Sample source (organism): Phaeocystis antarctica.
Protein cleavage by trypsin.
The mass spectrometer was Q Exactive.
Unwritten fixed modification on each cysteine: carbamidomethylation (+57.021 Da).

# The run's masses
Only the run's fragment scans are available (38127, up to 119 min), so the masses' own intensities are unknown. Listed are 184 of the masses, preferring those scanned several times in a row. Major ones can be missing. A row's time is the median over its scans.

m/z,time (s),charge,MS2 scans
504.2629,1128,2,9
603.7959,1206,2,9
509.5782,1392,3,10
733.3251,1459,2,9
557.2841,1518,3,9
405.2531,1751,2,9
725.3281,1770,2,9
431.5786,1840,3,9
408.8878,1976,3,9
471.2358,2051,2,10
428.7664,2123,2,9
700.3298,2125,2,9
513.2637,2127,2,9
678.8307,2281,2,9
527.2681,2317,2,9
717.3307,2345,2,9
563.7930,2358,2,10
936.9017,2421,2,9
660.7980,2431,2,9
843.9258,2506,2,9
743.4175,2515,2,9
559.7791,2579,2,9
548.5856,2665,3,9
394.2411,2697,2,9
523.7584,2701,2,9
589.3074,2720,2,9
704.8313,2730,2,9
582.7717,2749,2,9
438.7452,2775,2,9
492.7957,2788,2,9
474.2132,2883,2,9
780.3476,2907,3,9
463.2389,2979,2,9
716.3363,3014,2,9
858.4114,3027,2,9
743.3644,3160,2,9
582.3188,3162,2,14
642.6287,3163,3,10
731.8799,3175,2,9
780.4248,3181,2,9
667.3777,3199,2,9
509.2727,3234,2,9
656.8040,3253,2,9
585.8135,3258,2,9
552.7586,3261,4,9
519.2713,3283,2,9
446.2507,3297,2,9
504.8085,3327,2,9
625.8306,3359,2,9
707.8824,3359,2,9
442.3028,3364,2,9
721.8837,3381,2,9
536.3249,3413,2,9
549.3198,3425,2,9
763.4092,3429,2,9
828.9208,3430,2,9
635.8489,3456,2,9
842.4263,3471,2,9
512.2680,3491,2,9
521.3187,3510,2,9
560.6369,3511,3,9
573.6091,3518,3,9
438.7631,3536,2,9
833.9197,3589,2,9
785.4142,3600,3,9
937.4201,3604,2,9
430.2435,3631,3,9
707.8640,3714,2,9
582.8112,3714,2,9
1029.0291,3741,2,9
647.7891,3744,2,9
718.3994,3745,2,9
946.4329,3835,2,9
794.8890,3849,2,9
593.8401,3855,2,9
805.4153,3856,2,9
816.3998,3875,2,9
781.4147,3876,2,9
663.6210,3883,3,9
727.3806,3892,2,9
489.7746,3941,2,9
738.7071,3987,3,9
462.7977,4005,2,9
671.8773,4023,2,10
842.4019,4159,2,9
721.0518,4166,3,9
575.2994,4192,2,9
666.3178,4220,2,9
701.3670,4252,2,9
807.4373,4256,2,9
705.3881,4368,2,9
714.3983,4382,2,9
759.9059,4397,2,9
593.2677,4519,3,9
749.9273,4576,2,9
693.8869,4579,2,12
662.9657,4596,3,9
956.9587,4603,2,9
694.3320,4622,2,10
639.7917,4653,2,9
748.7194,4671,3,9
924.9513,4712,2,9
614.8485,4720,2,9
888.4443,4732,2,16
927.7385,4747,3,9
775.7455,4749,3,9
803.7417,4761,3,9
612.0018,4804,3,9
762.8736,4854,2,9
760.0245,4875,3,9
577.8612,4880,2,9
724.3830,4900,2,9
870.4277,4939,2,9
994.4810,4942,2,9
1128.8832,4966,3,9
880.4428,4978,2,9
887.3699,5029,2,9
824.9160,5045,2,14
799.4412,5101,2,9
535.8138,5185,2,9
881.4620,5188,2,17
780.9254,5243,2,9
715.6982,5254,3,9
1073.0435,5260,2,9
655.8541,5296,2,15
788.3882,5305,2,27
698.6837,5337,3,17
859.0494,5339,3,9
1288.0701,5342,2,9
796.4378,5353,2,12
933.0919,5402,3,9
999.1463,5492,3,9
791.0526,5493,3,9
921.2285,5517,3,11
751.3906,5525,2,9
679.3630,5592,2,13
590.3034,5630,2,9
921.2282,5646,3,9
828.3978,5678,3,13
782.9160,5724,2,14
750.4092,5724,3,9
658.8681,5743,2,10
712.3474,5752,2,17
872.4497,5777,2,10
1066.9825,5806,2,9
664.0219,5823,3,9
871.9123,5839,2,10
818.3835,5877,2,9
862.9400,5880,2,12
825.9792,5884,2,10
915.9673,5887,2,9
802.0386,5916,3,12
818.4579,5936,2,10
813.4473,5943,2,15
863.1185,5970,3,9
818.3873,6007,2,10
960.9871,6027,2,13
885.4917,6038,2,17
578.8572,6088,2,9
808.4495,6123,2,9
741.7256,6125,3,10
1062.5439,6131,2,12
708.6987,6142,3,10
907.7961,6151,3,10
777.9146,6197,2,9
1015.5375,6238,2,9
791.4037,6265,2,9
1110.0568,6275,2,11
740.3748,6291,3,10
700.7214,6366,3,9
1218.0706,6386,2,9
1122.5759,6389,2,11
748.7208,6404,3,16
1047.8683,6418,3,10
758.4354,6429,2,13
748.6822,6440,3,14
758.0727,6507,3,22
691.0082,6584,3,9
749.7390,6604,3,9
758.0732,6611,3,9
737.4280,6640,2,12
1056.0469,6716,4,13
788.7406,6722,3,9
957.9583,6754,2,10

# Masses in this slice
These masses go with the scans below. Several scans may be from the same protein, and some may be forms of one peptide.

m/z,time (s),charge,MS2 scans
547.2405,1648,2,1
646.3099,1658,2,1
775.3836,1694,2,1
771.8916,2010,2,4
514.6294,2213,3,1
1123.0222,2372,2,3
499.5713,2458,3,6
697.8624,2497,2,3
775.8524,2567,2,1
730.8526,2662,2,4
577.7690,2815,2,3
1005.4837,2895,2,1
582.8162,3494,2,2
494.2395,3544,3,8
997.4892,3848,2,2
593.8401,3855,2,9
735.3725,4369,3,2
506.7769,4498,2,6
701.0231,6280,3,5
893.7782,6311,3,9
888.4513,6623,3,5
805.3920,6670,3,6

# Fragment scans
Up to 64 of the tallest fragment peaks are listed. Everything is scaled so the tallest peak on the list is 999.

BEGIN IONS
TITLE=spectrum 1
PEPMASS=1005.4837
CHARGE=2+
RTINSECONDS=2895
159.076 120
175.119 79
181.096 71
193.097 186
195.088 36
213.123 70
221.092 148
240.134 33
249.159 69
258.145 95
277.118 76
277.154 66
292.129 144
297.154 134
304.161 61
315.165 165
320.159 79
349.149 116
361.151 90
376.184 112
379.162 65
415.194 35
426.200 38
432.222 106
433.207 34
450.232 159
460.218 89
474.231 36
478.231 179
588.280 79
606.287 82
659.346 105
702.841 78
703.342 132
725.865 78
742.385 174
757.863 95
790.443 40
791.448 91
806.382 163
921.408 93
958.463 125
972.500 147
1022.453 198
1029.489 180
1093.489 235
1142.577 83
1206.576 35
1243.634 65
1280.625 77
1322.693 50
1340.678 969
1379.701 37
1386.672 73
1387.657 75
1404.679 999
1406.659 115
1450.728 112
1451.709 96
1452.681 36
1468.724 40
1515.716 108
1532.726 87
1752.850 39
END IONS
Peak annotations: y1 +R (175.119); y2 +E (304.161); y3 +Q (432.222); y6 +GGL (659.346); y7 +M[Oxidation] (806.382); y8 +D (921.408); y9 +T (1022.453); y10 +A (1093.489); y11 +L (1206.576); y13 +PT (1404.679); y13++ (702.841); y14 +Q (1532.726); b2 +SA (159.076); b3 +V (258.145); b4 +G (315.165); b5 +Y (478.231); b6 +Q (606.287); b7 +P (703.342); y3-NH3 (415.194); y7-CH4SO (742.385); y9-CH4SO (958.463); y10-CH4SO (1029.489); y11-CH4SO (1142.577); y13-CH4SO (1340.678); y13-H2O (1386.672); y13-NH3 (1387.657); y14-NH3 (1515.716); y14-H2O++ (757.863); b3-H2O (240.134); b4-H2O (297.154); b5-H2O (460.218); b6-H2O (588.280); a5 (450.232); int GY-CO (193.097); int GY (221.092); int YQ (292.129); int VGY (320.159); int GYQ (349.149)
Leading candidate: SAVGYQPTLATDM[Oxidation]GGLQER - very high, 99%
Protein: ATP synthase subunit beta (PANT1444_LOCUS20575, A0A7S0I4T9)

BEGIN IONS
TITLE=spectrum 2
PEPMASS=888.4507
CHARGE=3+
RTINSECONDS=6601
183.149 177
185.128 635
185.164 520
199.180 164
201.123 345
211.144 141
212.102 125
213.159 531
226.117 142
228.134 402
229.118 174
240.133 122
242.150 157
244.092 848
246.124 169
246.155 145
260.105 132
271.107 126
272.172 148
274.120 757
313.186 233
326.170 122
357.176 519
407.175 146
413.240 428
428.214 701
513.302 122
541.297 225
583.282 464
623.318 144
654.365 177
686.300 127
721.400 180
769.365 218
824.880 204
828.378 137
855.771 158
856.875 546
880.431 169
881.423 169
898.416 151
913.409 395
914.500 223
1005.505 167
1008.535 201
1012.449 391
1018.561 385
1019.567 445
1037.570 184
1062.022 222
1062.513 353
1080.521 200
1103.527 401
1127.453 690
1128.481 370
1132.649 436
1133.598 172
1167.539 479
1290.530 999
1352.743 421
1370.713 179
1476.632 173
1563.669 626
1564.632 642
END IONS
Peak annotations: y2 +AR (246.155); y6 (721.400); y15++ (856.875); y16++ +L (913.409); y19++ +IAI (1062.022); b2 +AL (185.128); b3 +Q (313.186); b4 +D (428.214); b5 +I (541.297); y10-CH4SO (1103.527); y15-CH4SO++ (824.880); y16-CH4SO++ (881.423); a5 (513.302)
Leading candidate: ALQDIIAILGMDELSEDDKM[Oxidation]TVAR - high, 90%
Protein: ATP synthase subunit beta (PANT1444_LOCUS20575, A0A7S0I4T9)

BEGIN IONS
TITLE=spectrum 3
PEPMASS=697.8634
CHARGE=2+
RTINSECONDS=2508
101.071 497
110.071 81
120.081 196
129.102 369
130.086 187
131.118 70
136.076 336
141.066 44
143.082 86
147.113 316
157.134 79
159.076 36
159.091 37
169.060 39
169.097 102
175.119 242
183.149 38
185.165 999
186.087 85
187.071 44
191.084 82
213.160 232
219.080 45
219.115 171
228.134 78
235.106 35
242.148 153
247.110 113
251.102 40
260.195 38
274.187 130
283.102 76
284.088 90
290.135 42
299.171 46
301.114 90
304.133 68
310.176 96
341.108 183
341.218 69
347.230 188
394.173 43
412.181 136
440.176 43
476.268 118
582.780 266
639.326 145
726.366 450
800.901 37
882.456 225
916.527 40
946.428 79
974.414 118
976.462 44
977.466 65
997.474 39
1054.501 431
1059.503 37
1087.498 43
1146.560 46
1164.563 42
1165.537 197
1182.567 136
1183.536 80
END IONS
Peak annotations: y1 +K (147.113); y2 +L (260.195); y3 +S (347.230); y4 +E (476.268); y5 +Y (639.326); y6 +S (726.366); y8 +GV (882.456); y9 +D (997.474); y10 +G (1054.501); y11 +Q (1182.567); b2 +VI (213.160); b3 +Q (341.218); y1-H2O (129.102); y1-NH3 (130.086); y11-H2O (1164.563); y11-NH3 (1165.537); y11-H2O++ (582.780); a2 (185.165); int QG (186.087); int IQ (242.148); int SY (251.102); int IQG (299.171); int QGD (301.114); immonium Q (101.071); immonium Y (136.076)
Leading candidate: VIQGDGVSYESLK - very high, 99%
Protein: Nicotinamide phosphoribosyltransferase (PANT1444_LOCUS10759, A0A7S0HLN1)

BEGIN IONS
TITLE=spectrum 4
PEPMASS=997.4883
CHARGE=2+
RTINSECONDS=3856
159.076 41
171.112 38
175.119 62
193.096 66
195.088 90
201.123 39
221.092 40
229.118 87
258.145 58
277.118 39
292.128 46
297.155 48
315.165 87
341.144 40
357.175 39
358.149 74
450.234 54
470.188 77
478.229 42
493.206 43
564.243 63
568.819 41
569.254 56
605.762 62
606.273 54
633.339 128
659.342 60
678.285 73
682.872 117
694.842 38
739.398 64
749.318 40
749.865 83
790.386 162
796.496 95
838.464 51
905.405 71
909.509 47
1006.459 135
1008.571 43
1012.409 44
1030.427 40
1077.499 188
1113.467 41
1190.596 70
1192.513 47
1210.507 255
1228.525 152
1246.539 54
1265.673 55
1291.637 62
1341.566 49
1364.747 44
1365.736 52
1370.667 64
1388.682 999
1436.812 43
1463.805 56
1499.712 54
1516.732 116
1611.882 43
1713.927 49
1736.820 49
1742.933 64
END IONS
Relative to scan 1, the neutral mass is about 15.99 Da lighter. The peaks in common include that scan's b2, b3, b4, b5, y1 and y6. Moved by the same mass: that scan's y7 to 790.386, y8 to 905.405, y9 to 1006.459, y10 to 1077.499, y13 to 1388.682.
Peak annotations: y1 +R (175.119); y6 (659.342); y7 +M (790.386); y8 +D (905.405); y9 +T (1006.459); y10 +A (1077.499); y12 +TL (1291.637); y13 +P (1388.682); y13++ (694.842); y14 +Q (1516.732); y16 +GY (1736.820); b2 +SA (159.076); b3 +V (258.145); b4 +G (315.165); b5 +Y (478.229); y13-H2O (1370.667); y14-NH3 (1499.712); y14-H2O++ (749.865); b4-H2O (297.155); a5 (450.234); int AV (171.112); int GY-CO (193.096); int GY (221.092); int YQ (292.128)
Leading candidate: SAVGYQPTLATDMGGLQER - very high, 99%
Protein: ATP synthase subunit beta (PANT1444_LOCUS20575, A0A7S0I4T9)

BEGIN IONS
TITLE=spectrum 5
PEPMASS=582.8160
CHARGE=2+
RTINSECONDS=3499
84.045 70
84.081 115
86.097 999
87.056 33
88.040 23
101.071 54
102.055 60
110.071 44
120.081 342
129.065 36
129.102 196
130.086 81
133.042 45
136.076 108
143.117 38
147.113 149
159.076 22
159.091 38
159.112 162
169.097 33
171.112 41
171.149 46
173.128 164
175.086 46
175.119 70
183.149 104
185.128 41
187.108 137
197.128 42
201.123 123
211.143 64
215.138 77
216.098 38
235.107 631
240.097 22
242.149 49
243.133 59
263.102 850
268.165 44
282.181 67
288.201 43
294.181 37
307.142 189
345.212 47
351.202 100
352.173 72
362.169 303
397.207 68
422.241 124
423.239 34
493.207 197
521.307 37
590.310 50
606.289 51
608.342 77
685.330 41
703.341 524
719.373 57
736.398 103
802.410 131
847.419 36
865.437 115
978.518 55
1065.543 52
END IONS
Peak annotations: y1 +K (147.113); y2 +F (294.181); y3 +G (351.202); y4 +A (422.241); y5 +V (521.307); y6 +S (608.342); y7 +Q (736.398); y8 +E (865.437); y9 +L (978.518); y10 +S (1065.543); b2 +VS (187.108); y1-H2O (129.102); y1-NH3 (130.086); y7-NH3 (719.373); y8-H2O (847.419); b2-H2O (169.097); b3-H2O (282.181); a2 (159.112); immonium E-H2O (84.045); immonium K-NH3 (84.081); immonium L/I (86.097); immonium Q (101.071); immonium E (102.055); immonium F (120.081)
Leading candidate: VSLEQSVAGFK - very high, 99%
Protein: ATP synthase subunit beta (PANT1444_LOCUS20575, A0A7S0I4T9)

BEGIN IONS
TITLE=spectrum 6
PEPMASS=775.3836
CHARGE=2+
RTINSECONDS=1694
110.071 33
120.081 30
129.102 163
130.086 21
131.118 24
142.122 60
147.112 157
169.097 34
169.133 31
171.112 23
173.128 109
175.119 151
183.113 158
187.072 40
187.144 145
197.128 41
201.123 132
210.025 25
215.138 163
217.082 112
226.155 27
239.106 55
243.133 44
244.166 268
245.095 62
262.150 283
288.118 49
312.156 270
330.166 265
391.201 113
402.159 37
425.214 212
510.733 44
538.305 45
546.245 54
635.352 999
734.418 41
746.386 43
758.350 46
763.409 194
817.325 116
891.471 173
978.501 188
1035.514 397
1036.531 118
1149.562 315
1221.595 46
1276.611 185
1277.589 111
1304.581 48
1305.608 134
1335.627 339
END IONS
Peak annotations: y1 +R (175.119); y2 +S (262.150); y3 +Y (425.214); y5 +PL (635.352); y6 +Q (763.409); y7 +Q (891.471); y8 +S (978.501); y9 +G (1035.514); y10 +N (1149.562); y12 +DA (1335.627); b2 +IT (215.138); b3 +D (330.166); y6-NH3 (746.386); b2-H2O (197.128); b3-H2O (312.156); a2 (187.144); int DA (187.072); int TD (217.082); int TDA (288.118); int TDAN (402.159)
Leading candidate: ITDANGSQQPLYSR - very high, 99%
Protein: PDZ domain-containing protein (PANT1444_LOCUS1684, A0A7S0DYT5)

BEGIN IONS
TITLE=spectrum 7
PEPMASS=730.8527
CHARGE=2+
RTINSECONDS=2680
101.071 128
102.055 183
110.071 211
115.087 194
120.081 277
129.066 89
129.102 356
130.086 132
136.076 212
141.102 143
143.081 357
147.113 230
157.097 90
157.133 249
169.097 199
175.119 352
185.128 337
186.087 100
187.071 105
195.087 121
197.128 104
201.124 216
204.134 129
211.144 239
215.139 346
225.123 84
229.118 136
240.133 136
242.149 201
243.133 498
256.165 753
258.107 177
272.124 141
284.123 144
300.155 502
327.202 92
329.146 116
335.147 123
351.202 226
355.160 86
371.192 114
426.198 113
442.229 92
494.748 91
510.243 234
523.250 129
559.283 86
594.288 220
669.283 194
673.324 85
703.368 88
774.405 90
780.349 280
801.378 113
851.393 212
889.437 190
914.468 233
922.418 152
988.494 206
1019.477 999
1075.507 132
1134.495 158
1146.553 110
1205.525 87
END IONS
Peak annotations: y1 +K (147.113); y2 +G (204.134); y3 +F (351.202); y5 +GD (523.250); y6 +A (594.288); y8 +GE (780.349); y9 +A (851.393); y9++ (426.198); y10 +A (922.418); y11 +P (1019.477); y11++ (510.243); y12 +D (1134.495); b2 +AA (143.081); b3 +L (256.165); b4 +A (327.202); b5 +D (442.229); y1-H2O (129.102); y1-NH3 (130.086); a2 (115.087); int PAA (240.133); int AGE (258.107); int ADP (284.123); int LAD (300.155); int AAGE (329.146); int ADPA (355.160); int ALAD (371.192); immonium E (102.055); immonium F (120.081)
Leading candidate: AALADPAAGEAGDFGK - very high, 99%
Protein: Aspartate/homoserine dehydrogenase NAD-binding domain-containing protein (PANT1444_LOCUS6603, A0A7S0HGD6)

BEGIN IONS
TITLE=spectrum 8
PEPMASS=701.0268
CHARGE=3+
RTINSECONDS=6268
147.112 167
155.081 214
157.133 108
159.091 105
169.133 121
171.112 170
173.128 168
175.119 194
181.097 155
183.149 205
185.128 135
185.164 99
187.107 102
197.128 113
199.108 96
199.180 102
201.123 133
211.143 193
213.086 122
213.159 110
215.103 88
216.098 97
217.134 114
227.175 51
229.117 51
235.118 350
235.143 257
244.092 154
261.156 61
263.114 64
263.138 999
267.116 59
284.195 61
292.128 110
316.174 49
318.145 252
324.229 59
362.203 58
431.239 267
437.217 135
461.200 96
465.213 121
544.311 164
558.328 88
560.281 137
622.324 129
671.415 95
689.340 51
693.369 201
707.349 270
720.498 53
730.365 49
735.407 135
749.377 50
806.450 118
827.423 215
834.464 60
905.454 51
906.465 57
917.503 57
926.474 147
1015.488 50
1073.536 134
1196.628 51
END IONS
Peak annotations: y1 +K (147.112); y2 +N (261.156); y3 +T (362.203); y5 +LM[Oxidation] (622.324); y6 +L (735.407); y7 +V (834.464); b2 +YV (263.138); y5-CH4SO (558.328); a2 (235.143)
Leading candidate: YVYQPIENLM[Oxidation]VLLM[Oxidation]TNK - high, 85%; else another sequence or form - very low, 15%
Protein: Coatomer subunit delta (PANT1444_LOCUS1412, A0A7S0HCE8)

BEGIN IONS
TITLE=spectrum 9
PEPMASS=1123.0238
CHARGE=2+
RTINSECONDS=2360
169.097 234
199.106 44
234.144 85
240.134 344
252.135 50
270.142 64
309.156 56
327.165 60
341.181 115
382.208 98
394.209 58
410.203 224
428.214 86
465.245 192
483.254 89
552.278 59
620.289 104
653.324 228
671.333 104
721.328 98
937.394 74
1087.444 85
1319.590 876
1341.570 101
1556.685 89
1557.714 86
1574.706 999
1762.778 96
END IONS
Peak annotations: y2 +SK (234.144); y6 (620.289); y7 +T (721.328); y13 (1319.590); y16 +PGT (1574.706); y18 +ST (1762.778); b4 (341.181); b6 +AA (483.254); b8 +ST (671.333); y16-H2O (1556.685); b5-H2O (394.209); b6-H2O (465.245); b7-H2O (552.278); b8-H2O (653.324); int PA (169.097); int TP (199.106); int PAA (240.134); int ATP-H2O (252.135); int ATP (270.142); int PAAS (327.165); int PGTPG (410.203); int PAAST (428.214)
Leading candidate: AATPAASTPGTPGGNSWTAAEDSK - high, 90%
Protein: Myb-like domain-containing protein (PANT1444_LOCUS1243, A0A7S0H9S8)

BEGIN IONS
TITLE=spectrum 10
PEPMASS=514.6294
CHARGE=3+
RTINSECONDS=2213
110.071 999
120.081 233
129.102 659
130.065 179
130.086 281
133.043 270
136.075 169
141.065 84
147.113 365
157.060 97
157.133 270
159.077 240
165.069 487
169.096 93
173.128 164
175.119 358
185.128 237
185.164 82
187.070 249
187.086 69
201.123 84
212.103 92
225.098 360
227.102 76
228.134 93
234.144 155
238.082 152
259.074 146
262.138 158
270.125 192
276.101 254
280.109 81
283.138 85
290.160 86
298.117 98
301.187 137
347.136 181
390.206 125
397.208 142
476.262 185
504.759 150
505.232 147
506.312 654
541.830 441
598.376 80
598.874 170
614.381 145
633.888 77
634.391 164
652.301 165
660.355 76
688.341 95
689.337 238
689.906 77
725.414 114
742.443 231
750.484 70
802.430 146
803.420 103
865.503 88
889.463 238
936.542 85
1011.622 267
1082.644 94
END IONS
Peak annotations: y1 +K (147.113); y2 +D (262.138); y9 (1011.622); y9++ (506.312); y10 +A (1082.644); y10++ (541.830); y11++ +I (598.376); y12++ +A (633.888); b2 +M[Oxidation]Q (276.101); b3 +A (347.136); y1-H2O (129.102); y1-NH3 (130.086); y3-NH3++ (187.086); b2-CH4SO (212.103); b2-NH3 (259.074); b3-CH4SO (283.138)
Leading candidate: M[Oxidation]QAIAPAAK[Trimethyl]VLQDK - moderate, 80%; else another sequence or form - very low, 20%
Protein: Membrane insertase YidC/Oxa/ALB C-terminal domain-containing protein (PANT1444_LOCUS7230, A0A7S0ED68), if the peptide is right

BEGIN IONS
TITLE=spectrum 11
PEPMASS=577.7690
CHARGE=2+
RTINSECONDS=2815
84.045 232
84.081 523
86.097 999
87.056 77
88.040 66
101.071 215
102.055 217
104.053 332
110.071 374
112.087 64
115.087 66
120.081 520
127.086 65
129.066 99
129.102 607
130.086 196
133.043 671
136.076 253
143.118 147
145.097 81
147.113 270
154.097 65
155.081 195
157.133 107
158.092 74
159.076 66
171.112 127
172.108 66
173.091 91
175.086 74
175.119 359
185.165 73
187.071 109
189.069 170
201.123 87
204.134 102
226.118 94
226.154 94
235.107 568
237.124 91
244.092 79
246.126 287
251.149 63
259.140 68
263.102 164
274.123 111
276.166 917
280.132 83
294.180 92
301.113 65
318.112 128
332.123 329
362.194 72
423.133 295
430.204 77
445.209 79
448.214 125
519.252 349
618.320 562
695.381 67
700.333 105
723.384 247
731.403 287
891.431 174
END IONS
Peak annotations: y1 +R (175.119); y2 +T (276.166); y4 +GD (448.214); y5 +A (519.252); y6 +V (618.320); y7 +I (731.403); y8 +C (891.431); b2 +DF (263.102); b3 +C (423.133); y1-NH3 (158.092); y2-NH3 (259.140); y4-H2O (430.204); a1 (88.040); a2 (235.107); int AG-CO (101.071); int AG (129.066); int VA-CO (143.118); int VA (171.112); int AGD (244.092); int CI-CO (246.126); int CI (274.123); immonium L/I (86.097); immonium R-NH3 (112.087); immonium F (120.081); immonium C(cam) (133.043)
Leading candidate: DFCIVAGDTR with an M+1 precursor - high, 90%; else MGENPGFQFK - very low, 5%
Protein: Proteasome subunit beta (PANT1444_LOCUS17339, A0A7S0NAI0)

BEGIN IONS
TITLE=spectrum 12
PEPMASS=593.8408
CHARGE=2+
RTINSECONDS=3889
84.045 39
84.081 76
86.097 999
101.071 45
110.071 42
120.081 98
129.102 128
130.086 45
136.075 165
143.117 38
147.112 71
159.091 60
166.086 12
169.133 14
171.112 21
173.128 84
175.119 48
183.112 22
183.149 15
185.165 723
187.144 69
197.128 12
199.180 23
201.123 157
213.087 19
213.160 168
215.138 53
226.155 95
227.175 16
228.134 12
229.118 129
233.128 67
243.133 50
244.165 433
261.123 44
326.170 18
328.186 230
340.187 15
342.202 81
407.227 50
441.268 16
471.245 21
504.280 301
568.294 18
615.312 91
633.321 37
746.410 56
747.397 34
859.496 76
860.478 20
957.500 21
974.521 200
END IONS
Peak annotations: y1 +K (147.112); y2 +P (244.165); y3 +Y (407.227); y4 +P (504.280); y5 +E (633.321); y6 +I (746.410); y7 +L (859.496); y8 +D (974.521); b2 +VI (213.160); b3 +D (328.186); b4 +L (441.268); y1-H2O (129.102); y1-NH3 (130.086); y2-H2O (226.155); y5-H2O (615.312); y8-NH3 (957.500); a2 (185.165); int LI-CO (199.180); int ID-CO (201.123); int IE-CO (215.138); int LI (227.175); int ID (229.118); int PY-CO (233.128); int IE (243.133); int PY (261.123); int IEP (340.187); int IDL (342.202); int DLIE (471.245); immonium E-H2O (84.045); immonium K-NH3 (84.081); immonium L/I (86.097); immonium Y (136.075)
Leading candidate: VIDLIEPYPK - very high, 99%
Protein: ATP synthase subunit beta (PANT1444_LOCUS20575, A0A7S0I4T9)

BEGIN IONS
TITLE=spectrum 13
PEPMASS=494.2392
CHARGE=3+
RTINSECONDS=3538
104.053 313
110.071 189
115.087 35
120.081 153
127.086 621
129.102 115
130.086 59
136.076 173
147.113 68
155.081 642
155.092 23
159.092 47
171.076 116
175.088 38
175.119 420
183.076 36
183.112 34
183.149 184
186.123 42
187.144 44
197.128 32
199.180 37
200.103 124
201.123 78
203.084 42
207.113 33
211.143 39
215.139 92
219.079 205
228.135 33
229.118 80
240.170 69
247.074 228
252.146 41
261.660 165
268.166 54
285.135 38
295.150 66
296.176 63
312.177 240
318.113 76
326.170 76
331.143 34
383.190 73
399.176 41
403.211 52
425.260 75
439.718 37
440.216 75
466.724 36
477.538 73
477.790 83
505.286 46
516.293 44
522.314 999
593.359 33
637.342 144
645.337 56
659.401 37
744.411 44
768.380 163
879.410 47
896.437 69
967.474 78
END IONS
Peak annotations: y1 +R (175.119); y2 +H (312.177); y3 +I (425.260); y4 +P (522.314); y4++ (261.660); y5 +D (637.342); y6 +M (768.380); y7 +Q (896.437); y8 +A (967.474); b2 +GP (155.081); b3 +I (268.166); b4 +D (383.190); y2-NH3 (295.150); y4-NH3 (505.286); y7-NH3 (879.410); y7-H2O++ (439.718); a2 (127.086); a3 (240.170); int MA-CO (175.088); int PI-CO (183.149); int AQ (200.103); int ID-CO (201.123); int MA (203.084); int PI (211.143); int DM-CO (219.079); int ID (229.118); int DM (247.074); int DMA (318.113); int PID (326.170); int MAQ (331.143); immonium M (104.053); immonium H (110.071)
Leading candidate: GPIDMAQMDPIHR - very high, 99%
Protein: ATP synthase subunit beta (PANT1444_LOCUS20575, A0A7S0I4T9)

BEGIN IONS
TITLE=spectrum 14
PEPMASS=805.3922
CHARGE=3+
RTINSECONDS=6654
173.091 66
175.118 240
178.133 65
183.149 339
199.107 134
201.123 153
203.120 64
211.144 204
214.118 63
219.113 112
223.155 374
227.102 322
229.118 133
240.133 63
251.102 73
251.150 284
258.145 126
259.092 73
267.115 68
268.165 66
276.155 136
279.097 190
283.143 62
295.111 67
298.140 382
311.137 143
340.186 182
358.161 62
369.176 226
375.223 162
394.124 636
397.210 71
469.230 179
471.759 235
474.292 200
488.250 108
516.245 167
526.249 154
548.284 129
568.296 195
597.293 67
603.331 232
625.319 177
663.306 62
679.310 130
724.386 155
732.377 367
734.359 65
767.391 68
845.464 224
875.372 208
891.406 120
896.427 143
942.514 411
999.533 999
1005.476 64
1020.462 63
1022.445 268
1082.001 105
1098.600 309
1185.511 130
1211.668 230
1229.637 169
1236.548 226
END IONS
Peak annotations: y2 +EK (276.155); y3 +V (375.223); y4 +V (474.292); y5 +E (603.331); y6 +E (732.377); y7 +I (845.464); y8 +P (942.514); y8++ (471.759); y9 +G (999.533); y10 +V (1098.600); y11 +M (1229.637); b2 +YD (279.097); b3 +D (394.124); b8 (875.372); b9 +F (1022.445); b10 +Y (1185.511); y2-H2O (258.145); a2 (251.102); int LP-CO (183.149); int PE-CO (199.107); int DL-CO (201.123); int LP (211.144); int AF (219.113); int PE (227.102); int DL (229.118); int EE (259.092); int YM-CO (267.115); int GPI (268.165); int FY-CO (283.143); int YM (295.111); int PEA (298.140); int FY (311.137); int LPE (340.186); int EEV (358.161); int PEAA (369.176); int GPIE (397.210); int PIEE (469.230); int PEAAF (516.245); int PIEEV (568.296); int PEAAFY (679.310)
Leading candidate: YDDLPEAAFYMVGPIEEVVEK - high, 90%
Protein: ATP synthase subunit beta (PANT1444_LOCUS20575, A0A7S0I4T9)

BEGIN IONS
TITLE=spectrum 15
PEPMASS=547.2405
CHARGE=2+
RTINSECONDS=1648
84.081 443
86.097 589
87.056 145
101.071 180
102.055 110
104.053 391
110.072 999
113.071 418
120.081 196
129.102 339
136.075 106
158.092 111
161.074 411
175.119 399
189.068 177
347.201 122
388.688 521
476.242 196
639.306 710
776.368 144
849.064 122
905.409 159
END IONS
Peak annotations: y1 +R (175.119); y3 +TA (347.201); y4 +E (476.242); y5 +Y (639.306); y6 +H (776.368); y6++ (388.688); y7 +E (905.409); b2 +GM (189.068); y1-NH3 (158.092); a2 (161.074); immonium E (102.055); immonium M (104.053); immonium H (110.072); immonium Y (136.075)
Leading candidate: GMEHYETAR - very high, 99%
Protein: ATP synthase subunit beta (PANT1444_LOCUS20575, A0A7S0I4T9)

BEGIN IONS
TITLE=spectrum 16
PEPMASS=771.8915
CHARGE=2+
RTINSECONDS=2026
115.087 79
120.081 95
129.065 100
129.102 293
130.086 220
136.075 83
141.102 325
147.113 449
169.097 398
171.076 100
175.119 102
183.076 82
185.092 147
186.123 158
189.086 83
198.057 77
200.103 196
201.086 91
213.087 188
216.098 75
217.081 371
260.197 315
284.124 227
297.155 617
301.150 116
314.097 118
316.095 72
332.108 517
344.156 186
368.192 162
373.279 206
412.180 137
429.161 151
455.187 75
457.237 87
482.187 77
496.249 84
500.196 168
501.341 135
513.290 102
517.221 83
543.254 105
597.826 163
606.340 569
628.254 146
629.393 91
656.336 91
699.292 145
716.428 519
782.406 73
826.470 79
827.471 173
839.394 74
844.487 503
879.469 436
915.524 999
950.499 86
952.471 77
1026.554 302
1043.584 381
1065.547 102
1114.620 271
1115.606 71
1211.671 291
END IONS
Peak annotations: y1 +K (147.113); y2 +L (260.197); y3 +I (373.279); y4 +Q (501.341); y5 +Q (629.393); y6 +S (716.428); y7 +Q (844.487); y8 +A (915.524); y9 +Q (1043.584); y10 +A (1114.620); y11 +P (1211.671); y11++ (606.340); b2 +TD (217.081); b3 +D (332.108); b4 +P (429.161); b5 +A (500.196); b6 +Q (628.254); b7 +A (699.292); y1-H2O (129.102); y1-NH3 (130.086); y7-H2O (826.470); y9-NH3 (1026.554); y9-H2O++ (513.290); y11-NH3++ (597.826); b3-H2O (314.097); b5-H2O (482.187); a2 (189.086); int PA-CO (141.102); int PA (169.097); int DP-CO (185.092); int AQ (200.103); int DP (213.087); int QS (216.098); int DPA (284.124); int PAQ (297.155); int QSQ (344.156); int PAQA (368.192); int DPAQ (412.180); int SQQI (457.237); int PAQAQ (496.249)
Leading candidate: TDDPAQAQSQQILK - very high, 99%
Protein: Membrane insertase YidC/Oxa/ALB C-terminal domain-containing protein (PANT1444_LOCUS7230, A0A7S0ED68)

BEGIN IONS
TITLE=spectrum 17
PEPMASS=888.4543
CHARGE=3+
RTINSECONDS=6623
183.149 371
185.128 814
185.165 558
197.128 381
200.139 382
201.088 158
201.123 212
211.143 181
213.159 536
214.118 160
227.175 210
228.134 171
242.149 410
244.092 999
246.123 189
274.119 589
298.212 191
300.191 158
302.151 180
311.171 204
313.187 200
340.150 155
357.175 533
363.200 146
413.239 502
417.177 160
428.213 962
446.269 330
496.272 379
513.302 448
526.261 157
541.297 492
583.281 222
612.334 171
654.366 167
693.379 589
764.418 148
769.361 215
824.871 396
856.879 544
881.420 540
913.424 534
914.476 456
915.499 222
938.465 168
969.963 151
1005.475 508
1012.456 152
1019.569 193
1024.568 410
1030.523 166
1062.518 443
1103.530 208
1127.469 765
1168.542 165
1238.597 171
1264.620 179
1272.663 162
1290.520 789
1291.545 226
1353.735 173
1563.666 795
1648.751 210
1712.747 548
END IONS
The same precursor as scan 2 and at about the same time. A modification may sit on another residue here, which would move the fragments between the two sites. Shared peaks include scan 2's b2, b3, b4, b5, y15++ and y16++.
Peak annotations: y4 (446.269); y11 (1264.620); y15 (1712.747); y15++ (856.879); y16++ +L (913.424); y17++ +I (969.963); y18++ +A (1005.475); b2 +AL (185.128); b3 +Q (313.187); b4 +D (428.213); b5 +I (541.297); y15-CH4SO (1648.751); y16-CH4SO++ (881.420); a5 (513.302); int IIA (298.212); int LQD (357.175); int DIIA (413.239)
Leading candidate: ALQDIIAILGM[Oxidation]DELSEDDKMTVAR - moderate, 80%; else ALQDIIAILGMDELSEDDKM[Oxidation]TVAR - very low, 10%
Protein: ATP synthase subunit beta (PANT1444_LOCUS20575, A0A7S0I4T9)

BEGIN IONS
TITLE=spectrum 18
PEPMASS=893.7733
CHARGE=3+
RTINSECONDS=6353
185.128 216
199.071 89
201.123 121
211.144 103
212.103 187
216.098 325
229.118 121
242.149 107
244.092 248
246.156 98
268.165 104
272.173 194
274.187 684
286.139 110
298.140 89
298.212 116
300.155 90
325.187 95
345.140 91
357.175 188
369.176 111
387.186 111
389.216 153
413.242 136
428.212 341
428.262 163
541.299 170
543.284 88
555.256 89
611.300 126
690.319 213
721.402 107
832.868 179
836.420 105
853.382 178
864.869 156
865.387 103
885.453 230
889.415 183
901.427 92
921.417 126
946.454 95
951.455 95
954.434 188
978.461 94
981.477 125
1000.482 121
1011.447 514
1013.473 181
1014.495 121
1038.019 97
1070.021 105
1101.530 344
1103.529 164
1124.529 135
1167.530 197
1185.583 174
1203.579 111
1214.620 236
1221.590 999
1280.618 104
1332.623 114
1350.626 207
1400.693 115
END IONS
Peak annotations: y2 +VR (274.187); y3 +D (389.216); y5 +WD (690.319); y6 +Y (853.382); y7 +T (954.434); y8 +G (1011.447); y9 +L (1124.529); y10 +P (1221.590); y10++ (611.300); y11 +E (1350.626); b2 +NT (216.098); b3 +E (345.140); b9 (901.427); b10 +L (1014.495); y10-H2O (1203.579); y11-H2O (1332.623); b2-NH3 (199.071); int PLG (268.165); int GLD (286.139); int LDTG (387.186)
Leading candidate: NTELDTGLGLDSIEPLGTYWDDVR - high, 90%
Protein: Pyruvate carboxylase (PANT1444_LOCUS3709, A0A7S0HFK9)

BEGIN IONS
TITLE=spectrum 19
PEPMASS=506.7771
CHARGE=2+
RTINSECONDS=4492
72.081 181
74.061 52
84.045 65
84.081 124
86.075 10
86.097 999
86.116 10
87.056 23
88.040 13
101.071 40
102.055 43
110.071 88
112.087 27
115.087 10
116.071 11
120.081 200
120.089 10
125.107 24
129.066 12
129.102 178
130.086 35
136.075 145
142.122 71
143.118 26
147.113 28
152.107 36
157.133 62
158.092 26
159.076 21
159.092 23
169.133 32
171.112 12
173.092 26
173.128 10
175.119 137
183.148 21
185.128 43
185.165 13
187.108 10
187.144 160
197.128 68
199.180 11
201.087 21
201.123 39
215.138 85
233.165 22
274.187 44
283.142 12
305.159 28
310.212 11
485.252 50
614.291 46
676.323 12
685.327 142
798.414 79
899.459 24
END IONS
Peak annotations: y1 +R (175.119); y3 +YF (485.252); y4 +E (614.291); y5 +A (685.327); y6 +I (798.414); y7 +T (899.459); b2 +LT (215.138); y1-NH3 (158.092); y2-NH3 (305.159); b2-H2O (197.128); b3-H2O (310.212); a2 (187.144); int IA-CO (157.133); int AE-CO (173.092); int IA (185.128); int AE (201.087); immonium T (74.061); immonium E-H2O (84.045); immonium L/I (86.097); immonium E (102.055); immonium R-NH3 (112.087); immonium F (120.081); immonium Y (136.075)
Leading candidate: LTIAEYFR - very high, 99%
Protein: ATP synthase subunit beta (PANT1444_LOCUS20575, A0A7S0I4T9)

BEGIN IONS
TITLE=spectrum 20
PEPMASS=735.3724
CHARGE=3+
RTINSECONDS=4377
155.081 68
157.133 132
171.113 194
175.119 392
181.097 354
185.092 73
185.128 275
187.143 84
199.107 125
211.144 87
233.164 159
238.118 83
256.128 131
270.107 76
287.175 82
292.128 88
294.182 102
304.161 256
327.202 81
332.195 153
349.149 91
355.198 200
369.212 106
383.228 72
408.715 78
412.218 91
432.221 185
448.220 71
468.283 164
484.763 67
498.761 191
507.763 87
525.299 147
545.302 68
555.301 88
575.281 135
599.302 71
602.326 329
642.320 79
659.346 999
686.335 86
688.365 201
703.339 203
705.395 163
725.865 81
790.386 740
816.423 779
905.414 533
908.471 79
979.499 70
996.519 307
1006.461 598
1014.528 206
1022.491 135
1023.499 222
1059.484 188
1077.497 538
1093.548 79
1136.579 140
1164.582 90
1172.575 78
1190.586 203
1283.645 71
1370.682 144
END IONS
Compared with scan 4, the neutral mass is about 210.13 Da heavier. Recurring here: that scan's y1, y6, y7, y8, y9 and y10. Moved by the same mass: scan 4's b2 to 369.212 (b4 here), b3 to 468.283 (b5 here), b4 to 525.299 (b6 here), b5 to 688.365 (b7 here).
Peak annotations: y1 +R (175.119); y2 +E (304.161); y3 +Q (432.221); y4 +L (545.302); y5 +G (602.326); y6 +G (659.346); y7 +M (790.386); y8 +D (905.414); y9 +T (1006.461); y10 +A (1077.497); y11 +L (1190.586); b2 +IP (211.144); b4 +SA (369.212); b5 +V (468.283); b6 +G (525.299); b7 +Y (688.365); b8 +Q (816.423); b10 +PT (1014.528); y6-NH3 (642.320); y10-H2O (1059.484); y11-H2O (1172.575); y13-H2O (1370.682); y13-NH3++ (686.335); b10-H2O (996.519); int LA-CO (157.133); int AV (171.113); int PT-H2O (181.097); int PS (185.092); int LA (185.128); int PT (199.107); int PSA-H2O (238.118); int PSA (256.128); int YQ (292.128); int GYQ (349.149); int PSAV (355.198); int PTLA (383.228); int PSAVG (412.218); int VGYQ (448.220); int PSAVGY (575.281); int PTLATD (599.302)
Leading candidate: IPSAVGYQPTLATDMGGLQER - very high, 99%
Protein: ATP synthase subunit beta (PANT1444_LOCUS20575, A0A7S0I4T9)

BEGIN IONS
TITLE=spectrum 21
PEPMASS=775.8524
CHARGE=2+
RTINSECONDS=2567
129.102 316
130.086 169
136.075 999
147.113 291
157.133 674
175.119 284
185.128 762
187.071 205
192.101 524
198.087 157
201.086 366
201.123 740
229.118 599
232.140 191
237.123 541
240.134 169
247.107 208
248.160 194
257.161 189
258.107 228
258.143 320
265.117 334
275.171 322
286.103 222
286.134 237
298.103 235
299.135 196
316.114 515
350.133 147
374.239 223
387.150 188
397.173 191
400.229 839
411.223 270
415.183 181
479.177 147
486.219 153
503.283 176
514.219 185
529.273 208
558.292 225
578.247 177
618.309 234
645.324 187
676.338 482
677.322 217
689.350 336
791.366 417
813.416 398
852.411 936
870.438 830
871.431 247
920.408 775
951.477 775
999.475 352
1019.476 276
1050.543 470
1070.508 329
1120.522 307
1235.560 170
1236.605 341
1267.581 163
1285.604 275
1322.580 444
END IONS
Peak annotations: y1 +R (175.119); y2 +G (232.140); y4 +PA (400.229); y5 +E (529.273); y6 +F (676.338); y7 +D (791.366); y8 +E (920.408); y9 +V (1019.476); y10 +T (1120.522); y11 +D (1235.560); y12 +S (1322.580); b2 +VE (229.118); a2 (201.123)
Leading candidate: VESDTVEDFEPAGR - very high, 99%
Protein: SET domain-containing protein (PANT1444_LOCUS20556, A0A7S0I520)

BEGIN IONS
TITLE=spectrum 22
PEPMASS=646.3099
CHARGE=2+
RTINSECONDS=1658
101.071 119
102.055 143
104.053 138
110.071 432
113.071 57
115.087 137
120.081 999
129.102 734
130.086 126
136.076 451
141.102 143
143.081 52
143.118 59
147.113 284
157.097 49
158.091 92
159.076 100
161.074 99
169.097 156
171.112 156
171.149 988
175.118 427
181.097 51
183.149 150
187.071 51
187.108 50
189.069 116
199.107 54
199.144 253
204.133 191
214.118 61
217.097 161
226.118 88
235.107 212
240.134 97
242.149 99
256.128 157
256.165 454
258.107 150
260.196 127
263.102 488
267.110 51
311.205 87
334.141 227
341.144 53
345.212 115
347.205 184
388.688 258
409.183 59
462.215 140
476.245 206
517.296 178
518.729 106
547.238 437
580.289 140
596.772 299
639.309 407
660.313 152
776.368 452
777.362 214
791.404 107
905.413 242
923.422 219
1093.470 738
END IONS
Relative to scan 15, this peptide measures about 198.14 Da heavier. Recurring here: that scan's y1, y3, y4, y5, y6, y6++ and y7.
Peak annotations: y1 +R (175.118); y3 +TA (347.205); y4 +E (476.245); y5 +Y (639.309); y6 +H (776.368); y6++ (388.688); y7 +E (905.413); y8++ +M (518.729); y9 +G (1093.470); y9++ (547.238); y10++ +V (596.772); b2 +VV (199.144); b3 +G (256.165); y1-NH3 (158.091); a2 (171.149); int VG-CO (129.102); int VG (157.097); int GM-CO (161.074); int GM (189.069); int EH (267.110); immonium E (102.055); immonium M (104.053); immonium H (110.071); immonium Y (136.076)
Leading candidate: VVGMEHYETAR - very high, 99%
Protein: ATP synthase subunit beta (PANT1444_LOCUS20575, A0A7S0I4T9)

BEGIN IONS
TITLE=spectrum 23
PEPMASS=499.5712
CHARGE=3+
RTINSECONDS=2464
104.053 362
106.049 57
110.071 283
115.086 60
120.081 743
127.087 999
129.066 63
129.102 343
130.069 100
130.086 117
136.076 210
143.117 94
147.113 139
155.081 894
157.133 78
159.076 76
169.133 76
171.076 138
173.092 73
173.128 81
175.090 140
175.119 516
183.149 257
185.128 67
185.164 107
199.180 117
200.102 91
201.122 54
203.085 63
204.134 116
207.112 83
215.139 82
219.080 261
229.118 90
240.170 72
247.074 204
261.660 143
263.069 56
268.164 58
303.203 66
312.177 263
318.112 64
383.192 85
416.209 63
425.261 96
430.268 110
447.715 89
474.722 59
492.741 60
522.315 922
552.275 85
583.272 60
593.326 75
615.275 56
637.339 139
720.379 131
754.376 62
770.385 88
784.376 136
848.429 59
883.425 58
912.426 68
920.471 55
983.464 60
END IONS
Compared with scan 13, this peptide measures about 16.00 Da heavier. The peaks in common include that scan's b3, b4, y1, y2, y3, y4, y4++ and y5. Shifted by that mass: that scan's y6 to 784.376, y7 to 912.426, y8 to 983.464.
Peak annotations: y1 +R (175.119); y2 +H (312.177); y3 +I (425.261); y4 +P (522.315); y4++ (261.660); y5 +D (637.339); y6 +M[Oxidation] (784.376); y7 +Q (912.426); y8 +A (983.464); y10++ +DM (615.275); b2 +GP (155.081); b3 +I (268.164); b4 +D (383.192); y6-CH4SO (720.379); y7-H2O++ (447.715); y10-CH4SO++ (583.272); a2 (127.087); a3 (240.170); int MA-CO (175.090); int AQ (200.102); int ID-CO (201.122); int MA (203.085); int DM-CO (219.080); int ID (229.118); int DM (247.074); int M[Oxidation]D (263.069); int DMA (318.112); immonium M (104.053); immonium H (110.071)
Leading candidate: GPIDMAQM[Oxidation]DPIHR - very high, 99%
Protein: ATP synthase subunit beta (PANT1444_LOCUS20575, A0A7S0I4T9)

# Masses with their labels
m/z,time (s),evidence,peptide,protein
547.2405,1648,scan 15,GMEHYETAR,ATP synthase subunit beta (A0A7S0I4T9)
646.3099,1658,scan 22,VVGMEHYETAR,ATP synthase subunit beta (A0A7S0I4T9)
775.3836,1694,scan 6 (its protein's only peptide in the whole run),ITDANGSQQPLYSR,PDZ domain-containing protein (A0A7S0DYT5) (rests on one peptide)
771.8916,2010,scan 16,TDDPAQAQSQQILK,Membrane insertase YidC/Oxa/ALB C-terminal domain-containing protein (A0A7S0ED68)
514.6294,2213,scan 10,M[Oxidation]QAIAPAAK[Trimethyl]VLQDK (uncertain),"Membrane insertase YidC/Oxa/ALB C-terminal domain-containing protein (A0A7S0ED68), if the peptide is right"
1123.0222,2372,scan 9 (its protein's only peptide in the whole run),AATPAASTPGTPGGNSWTAAEDSK,Myb-like domain-containing protein (A0A7S0H9S8) (rests on one peptide)
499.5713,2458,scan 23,GPIDMAQM[Oxidation]DPIHR,ATP synthase subunit beta (A0A7S0I4T9)
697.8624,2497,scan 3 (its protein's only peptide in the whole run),VIQGDGVSYESLK,Nicotinamide phosphoribosyltransferase (A0A7S0HLN1) (rests on one peptide)
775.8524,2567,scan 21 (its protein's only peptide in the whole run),VESDTVEDFEPAGR,SET domain-containing protein (A0A7S0I520) (rests on one peptide)
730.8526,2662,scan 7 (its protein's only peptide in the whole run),AALADPAAGEAGDFGK,Aspartate/homoserine dehydrogenase NAD-binding domain-containing protein (A0A7S0HGD6) (rests on one peptide)
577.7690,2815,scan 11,DFCIVAGDTR with an M+1 precursor,Proteasome subunit beta (A0A7S0NAI0)
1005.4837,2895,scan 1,SAVGYQPTLATDM[Oxidation]GGLQER,ATP synthase subunit beta (A0A7S0I4T9)
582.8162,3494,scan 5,VSLEQSVAGFK,ATP synthase subunit beta (A0A7S0I4T9)
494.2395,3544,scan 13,GPIDMAQMDPIHR,ATP synthase subunit beta (A0A7S0I4T9)
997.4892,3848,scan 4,SAVGYQPTLATDMGGLQER,ATP synthase subunit beta (A0A7S0I4T9)
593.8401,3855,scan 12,VIDLIEPYPK,ATP synthase subunit beta (A0A7S0I4T9)
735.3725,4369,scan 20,IPSAVGYQPTLATDMGGLQER,ATP synthase subunit beta (A0A7S0I4T9)
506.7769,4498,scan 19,LTIAEYFR,ATP synthase subunit beta (A0A7S0I4T9)
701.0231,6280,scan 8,YVYQPIENLM[Oxidation]VLLM[Oxidation]TNK,Coatomer subunit delta (A0A7S0HCE8)
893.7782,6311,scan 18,NTELDTGLGLDSIEPLGTYWDDVR,Pyruvate carboxylase (A0A7S0HFK9)
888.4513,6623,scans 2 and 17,ALQDIIAILGMDELSEDDKM[Oxidation]TVAR,ATP synthase subunit beta (A0A7S0I4T9)
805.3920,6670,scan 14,YDDLPEAAFYMVGPIEEVVEK,ATP synthase subunit beta (A0A7S0I4T9)

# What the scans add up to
- Scans 1, 2, 4, 5, 12, 13, 14, 15, 17, 19, 20, 22 and 23: 10 peptides of ATP synthase subunit beta (PANT1444_LOCUS20575, A0A7S0I4T9). These scans cover residues 124-136, 157-166, 254-261, 292-312, 379-389, 400-423, 449-459 and 466-486 of its 499 residues.